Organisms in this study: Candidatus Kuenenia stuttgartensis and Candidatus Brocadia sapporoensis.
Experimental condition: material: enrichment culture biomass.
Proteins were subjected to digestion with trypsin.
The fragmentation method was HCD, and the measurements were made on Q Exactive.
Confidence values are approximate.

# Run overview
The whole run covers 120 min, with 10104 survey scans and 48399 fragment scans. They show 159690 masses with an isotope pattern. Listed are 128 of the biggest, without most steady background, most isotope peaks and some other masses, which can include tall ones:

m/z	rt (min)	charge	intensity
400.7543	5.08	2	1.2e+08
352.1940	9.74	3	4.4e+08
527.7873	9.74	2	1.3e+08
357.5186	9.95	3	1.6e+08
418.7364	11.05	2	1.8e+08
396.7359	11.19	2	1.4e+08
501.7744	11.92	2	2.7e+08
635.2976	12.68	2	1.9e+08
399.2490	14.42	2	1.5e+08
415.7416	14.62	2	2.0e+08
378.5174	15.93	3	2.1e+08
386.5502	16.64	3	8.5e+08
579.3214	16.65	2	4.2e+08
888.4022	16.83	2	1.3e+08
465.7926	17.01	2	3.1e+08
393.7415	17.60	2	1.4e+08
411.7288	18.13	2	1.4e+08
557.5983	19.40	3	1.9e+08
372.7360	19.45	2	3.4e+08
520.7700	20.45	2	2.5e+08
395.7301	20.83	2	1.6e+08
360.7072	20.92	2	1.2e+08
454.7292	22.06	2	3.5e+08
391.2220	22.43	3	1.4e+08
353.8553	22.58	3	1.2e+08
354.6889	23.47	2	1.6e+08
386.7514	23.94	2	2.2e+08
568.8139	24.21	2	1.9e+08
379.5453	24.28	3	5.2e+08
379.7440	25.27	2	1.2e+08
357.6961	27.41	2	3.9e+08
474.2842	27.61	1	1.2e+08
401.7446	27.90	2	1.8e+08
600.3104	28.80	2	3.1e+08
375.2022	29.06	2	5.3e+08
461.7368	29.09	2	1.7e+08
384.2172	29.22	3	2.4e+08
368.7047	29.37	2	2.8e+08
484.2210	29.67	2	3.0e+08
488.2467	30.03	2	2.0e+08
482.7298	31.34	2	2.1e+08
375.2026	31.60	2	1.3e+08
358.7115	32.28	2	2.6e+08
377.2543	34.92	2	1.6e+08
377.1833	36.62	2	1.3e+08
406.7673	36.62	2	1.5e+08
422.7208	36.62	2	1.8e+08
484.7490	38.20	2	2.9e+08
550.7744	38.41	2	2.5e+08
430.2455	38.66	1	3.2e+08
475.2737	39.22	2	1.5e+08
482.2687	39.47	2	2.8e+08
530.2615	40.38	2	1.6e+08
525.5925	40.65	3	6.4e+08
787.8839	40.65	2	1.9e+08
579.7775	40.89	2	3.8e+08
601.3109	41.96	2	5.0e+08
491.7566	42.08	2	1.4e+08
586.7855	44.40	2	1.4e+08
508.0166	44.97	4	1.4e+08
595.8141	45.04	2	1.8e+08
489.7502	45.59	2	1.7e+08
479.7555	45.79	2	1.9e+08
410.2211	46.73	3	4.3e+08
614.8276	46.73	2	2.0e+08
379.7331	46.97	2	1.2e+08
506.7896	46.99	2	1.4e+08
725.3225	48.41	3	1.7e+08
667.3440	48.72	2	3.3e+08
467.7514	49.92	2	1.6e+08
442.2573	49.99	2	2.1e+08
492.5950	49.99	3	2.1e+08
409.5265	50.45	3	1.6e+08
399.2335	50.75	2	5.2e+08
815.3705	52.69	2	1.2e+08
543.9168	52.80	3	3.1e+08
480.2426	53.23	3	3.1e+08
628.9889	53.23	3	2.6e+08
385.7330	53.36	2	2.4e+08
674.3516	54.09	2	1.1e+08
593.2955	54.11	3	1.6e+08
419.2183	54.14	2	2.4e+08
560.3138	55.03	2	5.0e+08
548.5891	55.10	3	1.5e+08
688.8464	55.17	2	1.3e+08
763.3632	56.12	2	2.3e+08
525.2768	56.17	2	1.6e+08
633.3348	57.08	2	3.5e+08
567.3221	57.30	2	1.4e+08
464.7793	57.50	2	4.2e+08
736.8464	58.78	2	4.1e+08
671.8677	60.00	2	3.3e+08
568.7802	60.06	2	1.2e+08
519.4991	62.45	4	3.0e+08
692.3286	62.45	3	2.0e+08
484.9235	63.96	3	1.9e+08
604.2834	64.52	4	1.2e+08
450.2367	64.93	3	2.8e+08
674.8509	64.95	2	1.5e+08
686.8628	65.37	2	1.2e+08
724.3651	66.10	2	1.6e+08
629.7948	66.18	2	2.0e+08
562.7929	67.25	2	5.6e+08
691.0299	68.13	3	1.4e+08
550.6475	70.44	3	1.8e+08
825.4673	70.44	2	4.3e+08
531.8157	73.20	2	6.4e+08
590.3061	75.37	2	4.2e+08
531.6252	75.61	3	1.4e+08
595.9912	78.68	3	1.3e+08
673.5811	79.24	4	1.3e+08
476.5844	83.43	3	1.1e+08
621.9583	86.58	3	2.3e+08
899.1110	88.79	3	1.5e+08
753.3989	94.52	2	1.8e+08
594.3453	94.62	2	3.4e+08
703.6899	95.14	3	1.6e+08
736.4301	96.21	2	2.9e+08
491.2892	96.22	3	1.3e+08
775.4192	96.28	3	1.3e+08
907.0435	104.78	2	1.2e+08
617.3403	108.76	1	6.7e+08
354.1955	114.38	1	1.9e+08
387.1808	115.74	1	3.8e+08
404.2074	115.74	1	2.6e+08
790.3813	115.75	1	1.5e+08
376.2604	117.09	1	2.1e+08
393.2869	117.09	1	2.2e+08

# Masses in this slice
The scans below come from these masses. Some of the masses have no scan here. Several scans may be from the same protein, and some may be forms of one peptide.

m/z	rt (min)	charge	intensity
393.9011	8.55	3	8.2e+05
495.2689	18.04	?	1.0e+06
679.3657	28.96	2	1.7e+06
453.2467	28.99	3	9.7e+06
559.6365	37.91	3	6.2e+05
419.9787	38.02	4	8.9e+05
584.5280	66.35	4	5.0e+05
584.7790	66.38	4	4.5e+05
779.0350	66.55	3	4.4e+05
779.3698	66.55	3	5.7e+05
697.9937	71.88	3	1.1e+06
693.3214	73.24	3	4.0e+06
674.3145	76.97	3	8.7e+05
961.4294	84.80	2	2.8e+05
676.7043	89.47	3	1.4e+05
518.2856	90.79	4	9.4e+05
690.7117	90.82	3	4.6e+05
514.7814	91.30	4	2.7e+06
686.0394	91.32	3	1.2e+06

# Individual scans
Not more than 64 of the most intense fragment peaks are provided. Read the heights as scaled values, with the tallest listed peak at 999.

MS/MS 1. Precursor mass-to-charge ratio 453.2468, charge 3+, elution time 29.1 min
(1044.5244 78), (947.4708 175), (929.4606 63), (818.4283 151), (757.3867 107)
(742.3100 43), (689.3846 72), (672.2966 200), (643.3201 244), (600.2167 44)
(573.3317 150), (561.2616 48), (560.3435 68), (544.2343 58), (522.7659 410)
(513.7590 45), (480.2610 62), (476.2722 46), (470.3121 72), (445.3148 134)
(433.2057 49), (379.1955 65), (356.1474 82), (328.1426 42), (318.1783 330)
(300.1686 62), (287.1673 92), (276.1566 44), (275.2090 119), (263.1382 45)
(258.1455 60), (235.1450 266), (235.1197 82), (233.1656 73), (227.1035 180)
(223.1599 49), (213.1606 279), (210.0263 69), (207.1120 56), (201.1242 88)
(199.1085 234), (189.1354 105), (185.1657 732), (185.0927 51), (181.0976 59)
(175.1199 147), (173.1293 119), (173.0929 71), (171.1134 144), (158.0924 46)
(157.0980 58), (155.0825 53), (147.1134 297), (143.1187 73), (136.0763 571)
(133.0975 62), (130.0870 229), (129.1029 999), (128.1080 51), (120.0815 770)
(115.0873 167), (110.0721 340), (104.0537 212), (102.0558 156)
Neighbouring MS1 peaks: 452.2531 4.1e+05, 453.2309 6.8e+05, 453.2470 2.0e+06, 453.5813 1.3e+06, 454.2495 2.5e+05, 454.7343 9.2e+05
Candidate peptides: {"IVTPEEEDGLKK": 0.99}
Protein: Exported protein (KsCSTR_21230, Q1Q303, Kuenenia stuttgartiensis)
Interpreted peaks:
  147.11 y1 +K
  275.21 y2 +K
  445.31 y4 +GL
  223.16 y4^2
  560.34 y5 +D
  689.38 y6 +E
  818.43 y7 +E
  947.47 y8 +E
  1044.52 y9 +P
  522.77 y9^2
  213.16 b2 +IV
  129.10 y1-18
  130.09 y1-17
  929.46 y8-18
  513.76 y9-18^2
  185.17 a2
  356.15 internal PEE
  600.22 internal PEEED
  102.06 imm E

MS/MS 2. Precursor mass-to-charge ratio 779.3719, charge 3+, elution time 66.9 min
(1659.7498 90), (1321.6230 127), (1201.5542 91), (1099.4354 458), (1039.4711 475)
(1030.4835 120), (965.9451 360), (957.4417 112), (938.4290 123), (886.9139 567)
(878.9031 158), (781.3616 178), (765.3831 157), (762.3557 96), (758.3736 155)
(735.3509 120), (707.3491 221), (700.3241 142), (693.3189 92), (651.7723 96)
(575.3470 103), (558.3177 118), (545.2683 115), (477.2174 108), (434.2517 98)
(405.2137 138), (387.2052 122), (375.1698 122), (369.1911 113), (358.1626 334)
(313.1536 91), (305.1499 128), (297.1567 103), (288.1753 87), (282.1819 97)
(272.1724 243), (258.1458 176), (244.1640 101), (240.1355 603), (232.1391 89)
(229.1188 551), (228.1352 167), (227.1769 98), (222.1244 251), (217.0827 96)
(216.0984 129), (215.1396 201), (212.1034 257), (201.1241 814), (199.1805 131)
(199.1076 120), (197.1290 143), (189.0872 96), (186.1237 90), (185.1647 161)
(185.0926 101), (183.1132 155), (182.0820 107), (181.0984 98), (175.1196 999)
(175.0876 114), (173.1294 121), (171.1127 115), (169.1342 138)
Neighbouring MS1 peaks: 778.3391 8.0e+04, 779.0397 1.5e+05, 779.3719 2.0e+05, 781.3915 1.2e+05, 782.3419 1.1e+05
Candidate peptides: {"EKFGTPNYLYC(+57.02)EEEPFRR isolated at M+1": 0.90}
Protein: Exported protein (KsCSTR_21230, Q1Q303, Kuenenia stuttgartiensis)
Interpreted peaks:
  175.12 y1 +R
  575.35 y4 +PFR
  288.18 y4^2
  781.36 y11^2
  886.91 y13^2 +PN
  965.95 y15^2 +GT
  1039.47 y16^2 +F
  693.32 y16^3
  258.15 b2 +EK
  405.21 b3 +F
  558.32 y4-17
  1030.48 y16-18^2
  240.14 b2-18
  387.21 b3-18
  545.27 b5-18
  313.15 internal TPN
  375.17 internal PNY

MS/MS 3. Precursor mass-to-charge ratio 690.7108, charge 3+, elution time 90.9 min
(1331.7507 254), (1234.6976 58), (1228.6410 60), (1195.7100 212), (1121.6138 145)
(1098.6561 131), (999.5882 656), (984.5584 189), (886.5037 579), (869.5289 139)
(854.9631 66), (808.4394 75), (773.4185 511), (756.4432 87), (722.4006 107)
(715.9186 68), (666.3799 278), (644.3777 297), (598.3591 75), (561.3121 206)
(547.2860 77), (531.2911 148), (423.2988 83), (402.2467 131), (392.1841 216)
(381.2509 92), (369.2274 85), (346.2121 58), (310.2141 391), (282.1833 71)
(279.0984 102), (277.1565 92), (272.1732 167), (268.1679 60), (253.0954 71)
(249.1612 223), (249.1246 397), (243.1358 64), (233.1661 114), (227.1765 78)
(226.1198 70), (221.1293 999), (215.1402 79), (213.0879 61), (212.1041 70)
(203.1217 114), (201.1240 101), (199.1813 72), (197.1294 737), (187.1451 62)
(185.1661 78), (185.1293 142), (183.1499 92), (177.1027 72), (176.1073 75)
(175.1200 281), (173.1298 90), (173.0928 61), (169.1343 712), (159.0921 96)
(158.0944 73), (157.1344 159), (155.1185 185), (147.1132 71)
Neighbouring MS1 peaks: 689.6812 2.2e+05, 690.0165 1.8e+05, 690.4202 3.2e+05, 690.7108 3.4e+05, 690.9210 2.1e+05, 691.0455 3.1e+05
Candidate peptides: {"TFLYDVPLHDLYYLK(+14.02)R": 0.85}
Protein: Exported protein (KsCSTR_21230, Q1Q303, Kuenenia stuttgartiensis)
Interpreted peaks:
  175.12 y1 +R
  756.44 y5
  869.53 y6 +L
  984.56 y7 +D
  1121.61 y8 +H
  561.31 y8^2
  1234.70 y9 +L
  1331.75 y10 +P
  666.38 y10^2
  715.92 y11^2 +V
  854.96 y13^2 +YD
  249.12 b2 +TF
  158.09 y1-17
  221.13 a2
  310.21 internal VPL
  392.18 internal LYD

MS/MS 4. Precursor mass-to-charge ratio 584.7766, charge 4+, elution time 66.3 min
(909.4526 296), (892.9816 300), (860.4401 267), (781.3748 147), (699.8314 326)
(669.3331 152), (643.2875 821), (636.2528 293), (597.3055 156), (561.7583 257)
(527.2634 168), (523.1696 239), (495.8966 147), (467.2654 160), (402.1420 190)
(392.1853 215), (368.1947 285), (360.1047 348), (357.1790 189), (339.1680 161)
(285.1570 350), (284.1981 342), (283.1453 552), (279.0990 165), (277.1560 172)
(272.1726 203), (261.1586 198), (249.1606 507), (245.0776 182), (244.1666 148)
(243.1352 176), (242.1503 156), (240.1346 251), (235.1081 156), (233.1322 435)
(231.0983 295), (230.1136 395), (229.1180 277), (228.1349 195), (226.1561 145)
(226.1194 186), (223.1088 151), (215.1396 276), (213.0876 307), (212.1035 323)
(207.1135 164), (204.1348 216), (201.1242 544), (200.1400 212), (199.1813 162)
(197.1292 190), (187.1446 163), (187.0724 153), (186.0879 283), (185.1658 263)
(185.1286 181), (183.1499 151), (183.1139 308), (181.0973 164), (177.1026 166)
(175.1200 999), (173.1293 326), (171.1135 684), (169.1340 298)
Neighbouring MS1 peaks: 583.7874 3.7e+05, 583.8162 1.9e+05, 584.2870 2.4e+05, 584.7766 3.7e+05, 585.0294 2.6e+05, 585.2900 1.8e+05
Candidate peptides: {"EKFGTPN(+0.98)YLYC(+57.02)EEEPFRR": 0.25, "EKFGTPNYLYC(+57.02)EEEPFRR isolated at M+1": 0.20}
The extra dalton could be deamidation or an isotope peak.
Protein: Exported protein (KsCSTR_21230, Q1Q303, Kuenenia stuttgartiensis), if the peptide is right
Interpreted peaks, taking the likeliest candidate:
  175.12 y1 +R
  561.76 y8^2
  643.29 y9^2 +Y
  699.83 y10^2 +L
  240.13 b2-18
  223.11 b4-17^2

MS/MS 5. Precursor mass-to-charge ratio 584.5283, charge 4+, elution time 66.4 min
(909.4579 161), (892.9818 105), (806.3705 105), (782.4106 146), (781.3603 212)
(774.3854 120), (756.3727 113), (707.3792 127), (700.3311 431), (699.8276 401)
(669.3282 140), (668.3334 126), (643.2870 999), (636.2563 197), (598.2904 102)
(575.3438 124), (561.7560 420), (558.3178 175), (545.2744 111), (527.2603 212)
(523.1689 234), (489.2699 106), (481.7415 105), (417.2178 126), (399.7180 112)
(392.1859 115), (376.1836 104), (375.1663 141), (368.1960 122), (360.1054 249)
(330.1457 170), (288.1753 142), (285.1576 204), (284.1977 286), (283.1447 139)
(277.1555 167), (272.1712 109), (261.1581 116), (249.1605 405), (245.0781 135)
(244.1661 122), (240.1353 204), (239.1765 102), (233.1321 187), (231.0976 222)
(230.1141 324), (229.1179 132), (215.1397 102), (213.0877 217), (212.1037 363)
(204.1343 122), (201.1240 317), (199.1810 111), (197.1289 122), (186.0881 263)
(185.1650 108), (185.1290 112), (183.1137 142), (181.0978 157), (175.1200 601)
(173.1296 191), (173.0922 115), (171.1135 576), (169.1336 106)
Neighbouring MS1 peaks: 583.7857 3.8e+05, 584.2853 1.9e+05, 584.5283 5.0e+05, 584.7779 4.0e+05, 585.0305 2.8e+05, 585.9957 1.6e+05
Candidate peptides: {"EKFGTPNYLYC(+57.02)EEEPFRR": 0.90}
Protein: Exported protein (KsCSTR_21230, Q1Q303, Kuenenia stuttgartiensis)
Interpreted peaks:
  175.12 y1 +R
  575.34 y4 +PFR
  288.18 y4^2
  417.22 y6^2 +EE
  481.74 y7^2 +E
  561.76 y8^2 +C(+57.02)
  643.29 y9^2 +Y
  699.83 y10^2 +L
  781.36 y11^2 +Y
  774.39 b7
  558.32 y4-17
  240.14 b2-18
  545.27 b5-18
  756.37 b7-18
  598.29 b10-18^2
  375.17 internal PNY
  700.33 y10^2+i

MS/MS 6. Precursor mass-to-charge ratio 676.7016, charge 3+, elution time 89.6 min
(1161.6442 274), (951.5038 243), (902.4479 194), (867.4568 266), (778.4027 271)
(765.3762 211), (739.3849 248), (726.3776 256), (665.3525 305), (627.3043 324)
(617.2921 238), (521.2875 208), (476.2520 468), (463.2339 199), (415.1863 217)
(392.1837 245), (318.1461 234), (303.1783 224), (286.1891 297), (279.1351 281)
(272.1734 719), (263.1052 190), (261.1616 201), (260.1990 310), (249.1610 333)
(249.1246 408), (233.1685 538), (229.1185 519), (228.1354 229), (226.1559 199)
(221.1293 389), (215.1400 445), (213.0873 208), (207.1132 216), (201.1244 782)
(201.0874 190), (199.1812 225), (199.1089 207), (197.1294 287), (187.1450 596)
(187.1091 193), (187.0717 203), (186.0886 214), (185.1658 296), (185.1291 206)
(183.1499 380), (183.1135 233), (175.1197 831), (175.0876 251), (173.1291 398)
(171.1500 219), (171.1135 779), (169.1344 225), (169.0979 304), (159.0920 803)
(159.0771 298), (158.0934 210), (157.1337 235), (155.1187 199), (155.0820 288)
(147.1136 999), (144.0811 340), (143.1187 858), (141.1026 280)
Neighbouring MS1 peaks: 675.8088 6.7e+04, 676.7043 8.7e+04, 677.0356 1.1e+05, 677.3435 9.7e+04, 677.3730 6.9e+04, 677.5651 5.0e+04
Candidate peptides: {"KTFLYDVPLHDLYYLK": 0.90}
Protein: Exported protein (KsCSTR_21230, Q1Q303, Kuenenia stuttgartiensis)
Interpreted peaks:
  147.11 y1 +K
  260.20 y2 +L
  951.50 y7
  476.25 y7^2
  1161.64 y9 +PL
  867.46 b7
  665.35 b11^2

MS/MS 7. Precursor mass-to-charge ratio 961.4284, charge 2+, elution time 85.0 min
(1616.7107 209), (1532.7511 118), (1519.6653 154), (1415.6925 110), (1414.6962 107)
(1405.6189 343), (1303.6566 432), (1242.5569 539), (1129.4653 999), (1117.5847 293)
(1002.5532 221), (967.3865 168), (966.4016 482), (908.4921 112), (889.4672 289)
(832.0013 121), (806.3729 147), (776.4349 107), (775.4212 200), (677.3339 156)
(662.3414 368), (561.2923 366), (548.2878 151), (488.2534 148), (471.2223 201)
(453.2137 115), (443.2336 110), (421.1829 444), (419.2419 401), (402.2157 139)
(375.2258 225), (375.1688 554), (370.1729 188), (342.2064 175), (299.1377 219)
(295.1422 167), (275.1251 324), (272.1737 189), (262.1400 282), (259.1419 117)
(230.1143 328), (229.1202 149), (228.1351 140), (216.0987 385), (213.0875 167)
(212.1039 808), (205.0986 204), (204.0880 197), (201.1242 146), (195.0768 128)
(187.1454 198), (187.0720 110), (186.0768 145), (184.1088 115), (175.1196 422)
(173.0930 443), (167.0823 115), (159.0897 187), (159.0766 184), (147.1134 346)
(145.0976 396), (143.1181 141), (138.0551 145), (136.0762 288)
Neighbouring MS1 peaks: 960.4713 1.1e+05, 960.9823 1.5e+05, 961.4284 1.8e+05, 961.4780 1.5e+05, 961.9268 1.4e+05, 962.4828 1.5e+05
Candidate peptides: {"FGTPNYLYC(+57.02)EEEPFR": 0.99}
Protein: Exported protein (KsCSTR_21230, Q1Q303, Kuenenia stuttgartiensis)
Interpreted peaks:
  175.12 y1 +R
  419.24 y3 +PF
  548.29 y4 +E
  677.33 y5 +E
  806.37 y6 +E
  966.40 y7 +C(+57.02)
  1129.47 y8 +Y
  1242.56 y9 +L
  1405.62 y10 +Y
  1519.67 y11 +N
  1616.71 y12 +P
  205.10 b2 +FG
  402.22 y3-17
  370.17 internal GTPN
  375.17 internal PNY
  488.25 internal PNYL
  136.08 imm Y
Looks chimeric with: TASQTQWDLNLTGELDK [z=2] - y1 147.11, b2 173.09, y2 262.14, y3 375.23, y5 561.29, y6 662.34, y7 775.42, y8 889.47, y9 1002.55, y10 1117.58, y11 1303.66

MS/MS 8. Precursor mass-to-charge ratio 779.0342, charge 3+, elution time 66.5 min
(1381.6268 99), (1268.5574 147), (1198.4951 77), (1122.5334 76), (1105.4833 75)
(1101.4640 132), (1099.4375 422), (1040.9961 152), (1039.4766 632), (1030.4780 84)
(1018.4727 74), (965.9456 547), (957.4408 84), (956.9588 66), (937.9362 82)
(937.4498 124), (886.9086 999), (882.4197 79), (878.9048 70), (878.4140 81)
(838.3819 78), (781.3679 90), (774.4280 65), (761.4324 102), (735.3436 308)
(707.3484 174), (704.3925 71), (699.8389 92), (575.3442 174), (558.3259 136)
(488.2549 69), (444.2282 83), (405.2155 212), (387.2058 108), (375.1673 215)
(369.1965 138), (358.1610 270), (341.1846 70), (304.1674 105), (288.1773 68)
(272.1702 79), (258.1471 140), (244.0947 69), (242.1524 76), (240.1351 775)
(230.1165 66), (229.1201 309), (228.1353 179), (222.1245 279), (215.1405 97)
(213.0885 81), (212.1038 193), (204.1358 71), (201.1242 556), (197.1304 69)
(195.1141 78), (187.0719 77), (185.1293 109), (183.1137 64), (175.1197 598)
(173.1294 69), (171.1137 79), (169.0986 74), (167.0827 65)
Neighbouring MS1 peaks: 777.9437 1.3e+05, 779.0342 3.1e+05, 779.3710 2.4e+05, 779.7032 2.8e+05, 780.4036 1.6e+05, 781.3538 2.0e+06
Same neutral mass as scan 5, at another charge and at about the same time. Recurring here: that scan's y1, y4, y4^2, y10^2 and y11^2.
Candidate peptides: {"EKFGTPNYLYC(+57.02)EEEPFRR": 0.99}
Protein: Exported protein (KsCSTR_21230, Q1Q303, Kuenenia stuttgartiensis)
Interpreted peaks:
  175.12 y1 +R
  575.34 y4 +PFR
  288.18 y4^2
  704.39 y5 +E
  699.84 y10^2
  781.37 y11^2 +Y
  838.38 y12^2 +N
  886.91 y13^2 +P
  965.95 y15^2 +GT
  1039.48 y16^2 +F
  258.15 b2 +EK
  405.22 b3 +F
  937.45 b8
  558.33 y4-17
  1105.48 y8-17
  1268.56 y9-17
  1381.63 y10-17
  878.41 y13-17^2
  956.96 y15-18^2
  957.44 y15-17^2
  1030.48 y16-18^2
  240.14 b2-18
  387.21 b3-18
  444.23 b4-18
  212.10 internal PN
  375.17 internal PNY
  488.25 internal PNYL

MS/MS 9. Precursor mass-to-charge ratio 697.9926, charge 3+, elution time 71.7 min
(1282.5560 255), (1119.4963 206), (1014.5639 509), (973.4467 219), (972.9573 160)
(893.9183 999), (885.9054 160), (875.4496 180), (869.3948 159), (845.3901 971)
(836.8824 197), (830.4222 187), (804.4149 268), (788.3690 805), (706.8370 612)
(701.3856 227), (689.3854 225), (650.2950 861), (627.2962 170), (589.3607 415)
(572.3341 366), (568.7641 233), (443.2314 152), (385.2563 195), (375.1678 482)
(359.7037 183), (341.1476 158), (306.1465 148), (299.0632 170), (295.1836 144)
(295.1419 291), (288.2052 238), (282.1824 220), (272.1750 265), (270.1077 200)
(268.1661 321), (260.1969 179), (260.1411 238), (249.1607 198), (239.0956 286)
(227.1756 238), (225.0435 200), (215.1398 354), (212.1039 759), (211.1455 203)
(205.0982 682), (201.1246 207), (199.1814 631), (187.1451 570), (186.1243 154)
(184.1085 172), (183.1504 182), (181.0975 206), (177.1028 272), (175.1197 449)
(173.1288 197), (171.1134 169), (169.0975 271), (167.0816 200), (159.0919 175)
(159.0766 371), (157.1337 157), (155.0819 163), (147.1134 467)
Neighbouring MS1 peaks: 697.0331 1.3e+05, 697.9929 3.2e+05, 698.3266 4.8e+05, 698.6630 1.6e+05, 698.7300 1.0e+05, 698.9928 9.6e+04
Relative to scan 7, the neutral mass is about 170.11 Da heavier. Recurring here: that scan's b2 and y1. Moved by the same mass: that scan's y3 to 589.36 (y4 here).
Candidate peptides: {"FGTPNYLYC(+57.02)EEEPFR(+14.02)R": 0.85}
Protein: Exported protein (KsCSTR_21230, Q1Q303, Kuenenia stuttgartiensis)
Interpreted peaks:
  175.12 y1 +R
  589.36 y4 +PFR(+14.02)
  295.18 y4^2
  359.70 y5^2 +E
  568.76 y8^2 +C(+57.02)EE
  650.30 y9^2 +Y
  706.84 y10^2 +L
  788.37 y11^2 +Y
  845.39 y12^2 +N
  893.92 y13^2 +P
  972.96 y15^2 +GT
  205.10 b2 +FG
  306.15 b3 +T
  572.33 y4-17
  830.42 y6-17
  1119.50 y8-17
  1282.56 y9-17
  836.88 y12-17^2
  177.10 a2
  159.08 internal GT
  184.11 internal PN-28
  212.10 internal PN
  375.17 internal PNY

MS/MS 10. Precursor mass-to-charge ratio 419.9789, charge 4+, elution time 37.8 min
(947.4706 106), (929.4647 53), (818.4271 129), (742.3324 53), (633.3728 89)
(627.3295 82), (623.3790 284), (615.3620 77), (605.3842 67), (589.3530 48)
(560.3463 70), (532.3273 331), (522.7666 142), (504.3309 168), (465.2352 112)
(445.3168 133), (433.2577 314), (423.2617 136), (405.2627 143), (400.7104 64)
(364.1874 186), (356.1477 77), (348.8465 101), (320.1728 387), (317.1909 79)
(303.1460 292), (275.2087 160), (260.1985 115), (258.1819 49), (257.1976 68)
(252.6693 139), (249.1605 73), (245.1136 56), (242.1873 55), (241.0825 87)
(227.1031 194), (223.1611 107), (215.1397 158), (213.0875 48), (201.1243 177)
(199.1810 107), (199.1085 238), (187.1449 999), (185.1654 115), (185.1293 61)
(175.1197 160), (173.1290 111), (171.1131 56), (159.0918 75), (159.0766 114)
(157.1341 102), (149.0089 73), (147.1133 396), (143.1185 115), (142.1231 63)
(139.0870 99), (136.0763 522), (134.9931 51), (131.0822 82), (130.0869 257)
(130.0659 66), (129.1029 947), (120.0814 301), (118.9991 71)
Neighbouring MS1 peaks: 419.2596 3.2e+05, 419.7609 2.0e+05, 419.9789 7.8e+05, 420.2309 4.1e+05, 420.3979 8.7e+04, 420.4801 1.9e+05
Against scan 1, the neutral mass is about 319.17 Da heavier. Recurring here: scan 1's y1, y2, y4, y4^2, y5, y7, y8 and y9^2. Shifted by that mass: scan 1's b2 to 532.33 (b4 here).
Candidate peptides: {"YRIVTPEEEDGLKK": 0.99}
Protein: Exported protein (KsCSTR_21230, Q1Q303, Kuenenia stuttgartiensis)
Interpreted peaks:
  147.11 y1 +K
  275.21 y2 +K
  445.32 y4 +GL
  223.16 y4^2
  560.35 y5 +D
  818.43 y7 +EE
  947.47 y8 +E
  522.77 y9^2 +P
  348.85 y9^3
  320.17 b2 +YR
  433.26 b3 +I
  532.33 b4 +V
  633.37 b5 +T
  317.19 b5^2
  129.10 y1-18
  130.09 y1-17
  257.20 y2-18
  258.18 y2-17
  400.71 y7-18^2
  929.46 y8-18
  465.24 y8-18^2
  303.15 b2-17
  615.36 b5-18
  405.26 a3
  504.33 a4
  356.15 internal PEE
  136.08 imm Y

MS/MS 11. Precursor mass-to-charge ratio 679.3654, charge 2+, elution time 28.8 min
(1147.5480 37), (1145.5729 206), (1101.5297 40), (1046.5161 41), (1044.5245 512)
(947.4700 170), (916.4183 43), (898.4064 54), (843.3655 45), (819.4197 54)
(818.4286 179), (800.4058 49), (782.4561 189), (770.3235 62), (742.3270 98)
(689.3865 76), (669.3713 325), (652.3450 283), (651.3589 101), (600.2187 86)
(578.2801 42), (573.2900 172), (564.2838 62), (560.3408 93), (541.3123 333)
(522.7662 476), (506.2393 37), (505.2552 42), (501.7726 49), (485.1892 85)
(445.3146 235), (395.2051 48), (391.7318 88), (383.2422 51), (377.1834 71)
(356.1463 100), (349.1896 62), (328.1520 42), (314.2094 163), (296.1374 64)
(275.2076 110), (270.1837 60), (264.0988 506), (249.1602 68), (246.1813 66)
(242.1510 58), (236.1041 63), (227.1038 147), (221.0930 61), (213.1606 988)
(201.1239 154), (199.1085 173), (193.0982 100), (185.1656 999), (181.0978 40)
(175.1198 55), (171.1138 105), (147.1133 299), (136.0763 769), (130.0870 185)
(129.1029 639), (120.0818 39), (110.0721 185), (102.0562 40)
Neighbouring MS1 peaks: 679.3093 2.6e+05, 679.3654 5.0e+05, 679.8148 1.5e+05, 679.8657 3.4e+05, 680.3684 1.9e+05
The same neutral mass as scan 1, in a different charge state and at about the same time. Recurring here: scan 1's y2, y4, y5, y6, y7, y8, y9 and y9^2.
Candidate peptides: {"IVTPEEEDGLKK": 0.99}
Protein: Exported protein (KsCSTR_21230, Q1Q303, Kuenenia stuttgartiensis)
Interpreted peaks:
  147.11 y1 +K
  275.21 y2 +K
  445.31 y4 +GL
  560.34 y5 +D
  689.39 y6 +E
  818.43 y7 +E
  947.47 y8 +E
  1044.52 y9 +P
  522.77 y9^2
  1145.57 y10 +T
  573.29 y10^2
  213.16 b2 +IV
  314.21 b3 +T
  129.10 y1-18
  130.09 y1-17
  564.28 y10-18^2
  185.17 a2
  171.11 internal GL
  181.10 internal TP-18
  199.11 internal TP
  201.12 internal VT
  227.10 internal PE
  328.15 internal TPE
  356.15 internal PEE
  485.19 internal PEEE
  600.22 internal PEEED
  102.06 imm E

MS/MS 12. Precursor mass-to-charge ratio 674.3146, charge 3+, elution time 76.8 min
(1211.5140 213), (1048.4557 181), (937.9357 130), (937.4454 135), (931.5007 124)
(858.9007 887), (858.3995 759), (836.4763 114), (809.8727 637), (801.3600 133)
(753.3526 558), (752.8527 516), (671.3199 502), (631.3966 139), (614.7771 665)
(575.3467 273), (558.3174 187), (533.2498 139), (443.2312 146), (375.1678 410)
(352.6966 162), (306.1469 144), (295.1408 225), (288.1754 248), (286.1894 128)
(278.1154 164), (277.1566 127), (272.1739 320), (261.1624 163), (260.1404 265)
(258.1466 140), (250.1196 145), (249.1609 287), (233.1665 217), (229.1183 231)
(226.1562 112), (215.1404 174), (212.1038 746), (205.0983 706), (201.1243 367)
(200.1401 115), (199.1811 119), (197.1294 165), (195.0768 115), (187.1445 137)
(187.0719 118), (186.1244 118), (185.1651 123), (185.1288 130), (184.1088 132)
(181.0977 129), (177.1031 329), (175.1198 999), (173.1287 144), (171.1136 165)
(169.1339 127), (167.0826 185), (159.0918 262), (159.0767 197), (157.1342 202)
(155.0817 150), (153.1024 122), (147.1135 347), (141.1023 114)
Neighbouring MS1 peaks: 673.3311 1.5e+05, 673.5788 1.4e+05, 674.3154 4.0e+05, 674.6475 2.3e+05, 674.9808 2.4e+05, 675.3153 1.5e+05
Relative to scan 9, the neutral mass is about 71.03 Da lighter. Recurring here: that scan's b2, b3 and y1. Moved by the same mass, divided by the ion's charge: that scan's y8^2 to 533.25, y9^2 to 614.78, y10^2 to 671.32, y11^2 to 752.85, y12^2 to 809.87.
Candidate peptides: {"FGTPNYLYCEEEPFRR": 0.99}
Protein: Exported protein (KsCSTR_21230, Q1Q303, Kuenenia stuttgartiensis)
Interpreted peaks:
  175.12 y1 +R
  575.35 y4 +PFR
  288.18 y4^2
  352.70 y5^2 +E
  533.25 y8^2 +CEE
  614.78 y9^2 +Y
  671.32 y10^2 +L
  752.85 y11^2 +Y
  809.87 y12^2 +N
  858.40 y13^2 +P
  205.10 b2 +FG
  306.15 b3 +T
  558.32 y4-17
  1048.46 y8-17
  1211.51 y9-17
  801.36 y12-17^2
  177.10 a2
  159.08 internal GT
  184.11 internal PN-28
  212.10 internal PN
  249.16 internal YL-28
  250.12 internal NY-28
  277.16 internal YL
  278.12 internal NY
  375.17 internal PNY
  753.35 y11^2+i
  858.90 y13^2+i

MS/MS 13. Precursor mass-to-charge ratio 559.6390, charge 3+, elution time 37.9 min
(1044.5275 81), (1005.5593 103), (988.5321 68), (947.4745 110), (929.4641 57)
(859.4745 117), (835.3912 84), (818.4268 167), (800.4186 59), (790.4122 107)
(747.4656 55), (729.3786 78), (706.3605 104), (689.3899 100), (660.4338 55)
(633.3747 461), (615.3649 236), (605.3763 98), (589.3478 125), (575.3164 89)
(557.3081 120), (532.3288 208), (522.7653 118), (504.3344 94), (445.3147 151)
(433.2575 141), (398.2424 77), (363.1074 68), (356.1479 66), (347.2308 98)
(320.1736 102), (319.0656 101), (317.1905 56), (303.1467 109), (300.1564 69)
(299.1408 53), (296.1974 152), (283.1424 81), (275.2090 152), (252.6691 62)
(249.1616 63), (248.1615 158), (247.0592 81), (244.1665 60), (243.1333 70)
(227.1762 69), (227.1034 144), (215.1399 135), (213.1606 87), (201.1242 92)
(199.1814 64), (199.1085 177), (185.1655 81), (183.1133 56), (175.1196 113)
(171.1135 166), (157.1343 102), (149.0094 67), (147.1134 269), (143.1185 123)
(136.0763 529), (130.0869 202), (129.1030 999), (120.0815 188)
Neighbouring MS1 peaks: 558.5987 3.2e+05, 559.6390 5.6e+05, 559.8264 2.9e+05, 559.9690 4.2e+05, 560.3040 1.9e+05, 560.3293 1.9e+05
Same neutral mass as scan 10, at another charge and at about the same time. Recurring here: scan 10's b5, b5^2, y1, y2, y4, y7, y8 and y9^2.
Candidate peptides: {"YRIVTPEEEDGLKK": 0.90}
Protein: Exported protein (KsCSTR_21230, Q1Q303, Kuenenia stuttgartiensis)
Interpreted peaks:
  147.11 y1 +K
  275.21 y2 +K
  445.31 y4 +GL
  689.39 y6 +ED
  818.43 y7 +E
  947.47 y8 +E
  1044.53 y9 +P
  522.77 y9^2
  320.17 b2 +YR
  433.26 b3 +I
  532.33 b4 +V
  633.37 b5 +T
  317.19 b5^2
  859.47 b7 +PE
  129.10 y1-18
  130.09 y1-17
  800.42 y7-18
  929.46 y8-18
  303.15 b2-17
  615.36 b5-18
  504.33 a4
  605.38 a5
  143.12 internal GL-28
  171.11 internal GL
  183.11 internal VT-18
  185.17 internal IV-28
  199.11 internal TP
  201.12 internal VT
  213.16 internal IV
  227.10 internal PE
  356.15 internal PEE
  136.08 imm Y

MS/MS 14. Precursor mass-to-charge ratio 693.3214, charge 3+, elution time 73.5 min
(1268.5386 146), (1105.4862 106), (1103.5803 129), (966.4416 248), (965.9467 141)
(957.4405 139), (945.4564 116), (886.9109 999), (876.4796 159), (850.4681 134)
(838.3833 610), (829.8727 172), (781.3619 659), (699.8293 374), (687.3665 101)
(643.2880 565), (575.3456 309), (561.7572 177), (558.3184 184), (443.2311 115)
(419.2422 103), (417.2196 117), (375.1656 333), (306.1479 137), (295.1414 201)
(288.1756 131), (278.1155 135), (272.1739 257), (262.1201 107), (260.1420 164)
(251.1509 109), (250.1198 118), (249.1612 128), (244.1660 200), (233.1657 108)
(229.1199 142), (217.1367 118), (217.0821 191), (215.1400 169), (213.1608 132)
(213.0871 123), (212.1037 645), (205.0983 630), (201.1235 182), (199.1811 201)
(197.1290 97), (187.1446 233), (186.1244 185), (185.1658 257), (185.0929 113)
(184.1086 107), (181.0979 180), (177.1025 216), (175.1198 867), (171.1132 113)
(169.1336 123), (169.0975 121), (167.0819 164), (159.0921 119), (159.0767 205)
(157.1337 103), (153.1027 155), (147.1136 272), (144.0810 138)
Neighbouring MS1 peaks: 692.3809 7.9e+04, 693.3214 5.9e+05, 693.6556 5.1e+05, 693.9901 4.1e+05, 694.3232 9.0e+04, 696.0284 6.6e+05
Relative to scan 12, the neutral mass is about 57.02 Da heavier. Recurring here: that scan's b2, b3, y1, y4 and y4^2. Moved by the same mass, divided by the ion's charge: that scan's y8^2 to 561.76, y9^2 to 643.29, y10^2 to 699.83, y11^2 to 781.36, y12^2 to 838.38.
Candidate peptides: {"FGTPNYLYC(+57.02)EEEPFRR": 0.99}
Protein: Exported protein (KsCSTR_21230, Q1Q303, Kuenenia stuttgartiensis)
Interpreted peaks:
  175.12 y1 +R
  575.35 y4 +PFR
  288.18 y4^2
  417.22 y6^2 +EE
  561.76 y8^2 +C(+57.02)E
  643.29 y9^2 +Y
  699.83 y10^2 +L
  781.36 y11^2 +Y
  838.38 y12^2 +N
  886.91 y13^2 +P
  965.95 y15^2 +GT
  205.10 b2 +FG
  306.15 b3 +T
  558.32 y4-17
  687.37 y5-17
  1105.49 y8-17
  1268.54 y9-17
  829.87 y12-17^2
  957.44 y15-17^2
  177.10 a2
  159.08 internal GT
  184.11 internal PN-28
  212.10 internal PN
  250.12 internal NY-28
  278.12 internal NY
  375.17 internal PNY
  966.44 y15^2+i

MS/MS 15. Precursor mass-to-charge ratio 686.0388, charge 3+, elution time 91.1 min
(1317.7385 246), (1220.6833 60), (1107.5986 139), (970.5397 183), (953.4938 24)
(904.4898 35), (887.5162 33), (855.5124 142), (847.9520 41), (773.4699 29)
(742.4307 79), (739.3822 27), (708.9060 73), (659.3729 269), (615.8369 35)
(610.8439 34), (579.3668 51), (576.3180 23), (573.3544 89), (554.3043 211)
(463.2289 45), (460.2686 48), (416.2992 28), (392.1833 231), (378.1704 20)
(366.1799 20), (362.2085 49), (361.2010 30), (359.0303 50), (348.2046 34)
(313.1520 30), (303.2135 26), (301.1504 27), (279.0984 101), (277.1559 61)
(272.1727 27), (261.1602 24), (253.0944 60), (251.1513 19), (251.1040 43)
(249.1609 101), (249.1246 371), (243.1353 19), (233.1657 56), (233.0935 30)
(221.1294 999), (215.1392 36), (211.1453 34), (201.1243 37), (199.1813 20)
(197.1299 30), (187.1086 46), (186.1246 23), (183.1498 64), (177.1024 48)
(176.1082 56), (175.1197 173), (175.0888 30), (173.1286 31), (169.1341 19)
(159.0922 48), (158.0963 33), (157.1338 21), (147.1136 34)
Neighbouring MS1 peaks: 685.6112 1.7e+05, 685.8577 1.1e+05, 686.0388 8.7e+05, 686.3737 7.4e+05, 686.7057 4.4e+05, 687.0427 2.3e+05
Relative to scan 3, this peptide measures about 14.02 Da lighter. Recurring here: that scan's b2 and y1. Shifted by that mass, divided by the ion's charge: scan 3's y5 to 742.43, y6 to 855.51, y7 to 970.54, y8 to 1107.60, y8^2 to 554.30.
Candidate peptides: {"TFLYDVPLHDLYYLKR": 0.99}
Protein: Exported protein (KsCSTR_21230, Q1Q303, Kuenenia stuttgartiensis)
Interpreted peaks:
  175.12 y1 +R
  303.21 y2 +K
  416.30 y3 +L
  579.37 y4 +Y
  742.43 y5 +Y
  855.51 y6 +L
  970.54 y7 +D
  1107.60 y8 +H
  554.30 y8^2
  1220.68 y9 +L
  610.84 y9^2
  1317.74 y10 +P
  659.37 y10^2
  708.91 y11^2 +V
  847.95 y13^2 +YD
  904.49 y14^2 +L
  249.12 b2 +TF
  362.21 b3 +L
  739.38 b12^2
  221.13 a2
  169.13 internal VP-28
  183.15 internal PL-28
  197.13 internal VP
  211.15 internal PL
  233.17 internal FL-28
  249.16 internal LY-28
  251.10 internal YD-28
  251.15 internal LH
  253.09 internal HD
  261.16 internal FL
  277.16 internal LY
  279.10 internal YD
  348.20 internal PLH
  366.18 internal LHD
  378.17 internal YDV
  392.18 internal LYD
  463.23 internal PLHD
  576.32 internal PLHDL

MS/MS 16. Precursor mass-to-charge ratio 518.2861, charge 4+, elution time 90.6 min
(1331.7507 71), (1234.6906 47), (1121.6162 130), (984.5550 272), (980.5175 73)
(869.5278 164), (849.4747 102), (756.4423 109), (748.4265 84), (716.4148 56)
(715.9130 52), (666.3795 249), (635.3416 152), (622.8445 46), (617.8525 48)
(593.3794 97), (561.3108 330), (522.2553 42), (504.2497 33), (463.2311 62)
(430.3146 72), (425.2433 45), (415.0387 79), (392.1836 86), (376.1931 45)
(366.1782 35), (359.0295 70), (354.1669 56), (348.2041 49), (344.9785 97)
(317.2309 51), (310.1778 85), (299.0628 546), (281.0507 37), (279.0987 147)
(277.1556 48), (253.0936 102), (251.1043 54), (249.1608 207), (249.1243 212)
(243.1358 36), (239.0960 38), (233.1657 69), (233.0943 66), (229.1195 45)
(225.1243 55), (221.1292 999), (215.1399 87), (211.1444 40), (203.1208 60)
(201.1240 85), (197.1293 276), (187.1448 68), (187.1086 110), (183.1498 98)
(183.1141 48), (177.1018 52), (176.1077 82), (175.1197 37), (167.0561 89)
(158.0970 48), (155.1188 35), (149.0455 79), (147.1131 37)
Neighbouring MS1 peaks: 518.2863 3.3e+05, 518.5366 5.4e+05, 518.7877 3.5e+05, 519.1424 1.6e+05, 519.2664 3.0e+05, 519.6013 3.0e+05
The same neutral mass as scan 3, in a different charge state and at about the same time. Recurring here: that scan's y6, y7, y8, y8^2, y9, y10, y10^2 and y11^2.
Candidate peptides: {"TFLYDVPLHDLYYLK(+14.02)R": 0.80, "TFLYDVPLHDLYYLKR(+14.02)": 0.10}
The peaks do not settle the modification site.
Protein: Exported protein (KsCSTR_21230, Q1Q303, Kuenenia stuttgartiensis)
Interpreted peaks, taking the likeliest candidate:
  175.12 y1 +R
  317.23 y2 +K(+14.02)
  430.31 y3 +L
  593.38 y4 +Y
  756.44 y5 +Y
  869.53 y6 +L
  984.56 y7 +D
  1121.62 y8 +H
  561.31 y8^2
  1234.69 y9 +L
  617.85 y9^2
  1331.75 y10 +P
  666.38 y10^2
  715.91 y11^2 +V
  249.12 b2 +TF
  221.13 a2
  183.15 internal PL-28
  197.13 internal VP
  201.12 internal DL-28
  211.14 internal PL
  229.12 internal DL
  249.16 internal LY-28
  251.10 internal YD-28
  253.09 internal HD
  277.16 internal LY
  279.10 internal YD
  348.20 internal PLH
  366.18 internal LHD
  392.18 internal LYD
  425.24 internal DVPL
  463.23 internal PLHD
  716.41 y11^2+i

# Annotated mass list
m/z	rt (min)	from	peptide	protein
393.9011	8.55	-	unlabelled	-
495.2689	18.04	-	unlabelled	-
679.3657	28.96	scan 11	IVTPEEEDGLKK	Exported protein (Q1Q303)
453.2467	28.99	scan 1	IVTPEEEDGLKK	Exported protein (Q1Q303)
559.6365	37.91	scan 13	YRIVTPEEEDGLKK	Exported protein (Q1Q303)
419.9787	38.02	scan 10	YRIVTPEEEDGLKK	Exported protein (Q1Q303)
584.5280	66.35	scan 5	EKFGTPNYLYC(+57.02)EEEPFRR	Exported protein (Q1Q303)
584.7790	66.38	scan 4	EKFGTPN(+0.98)YLYC(+57.02)EEEPFRR (only a guess)	Exported protein (Q1Q303), if the peptide is right
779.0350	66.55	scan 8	EKFGTPNYLYC(+57.02)EEEPFRR	Exported protein (Q1Q303)
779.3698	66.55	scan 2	EKFGTPNYLYC(+57.02)EEEPFRR isolated at M+1	Exported protein (Q1Q303)
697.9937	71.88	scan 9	FGTPNYLYC(+57.02)EEEPFR(+14.02)R	Exported protein (Q1Q303)
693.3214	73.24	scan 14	FGTPNYLYC(+57.02)EEEPFRR	Exported protein (Q1Q303)
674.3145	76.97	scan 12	FGTPNYLYCEEEPFRR	Exported protein (Q1Q303)
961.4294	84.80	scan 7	FGTPNYLYC(+57.02)EEEPFR	Exported protein (Q1Q303)
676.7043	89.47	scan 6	KTFLYDVPLHDLYYLK	Exported protein (Q1Q303)
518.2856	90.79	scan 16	TFLYDVPLHDLYYLK(+14.02)R (site uncertain)	Exported protein (Q1Q303)
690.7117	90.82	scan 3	TFLYDVPLHDLYYLK(+14.02)R	Exported protein (Q1Q303)
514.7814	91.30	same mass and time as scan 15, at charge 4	TFLYDVPLHDLYYLKR	Exported protein (Q1Q303)
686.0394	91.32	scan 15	TFLYDVPLHDLYYLKR	Exported protein (Q1Q303)

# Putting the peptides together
- Scans 1, 2, 3, 5, 6, 7, 8, 9, 10, 11, 12, 13, 14, 15 and 16: 7 peptides of Exported protein (KsCSTR_21230, Q1Q303, Kuenenia stuttgartiensis). These scans cover residues 45-92 of its 242 residues. Scan 4 may belong here too.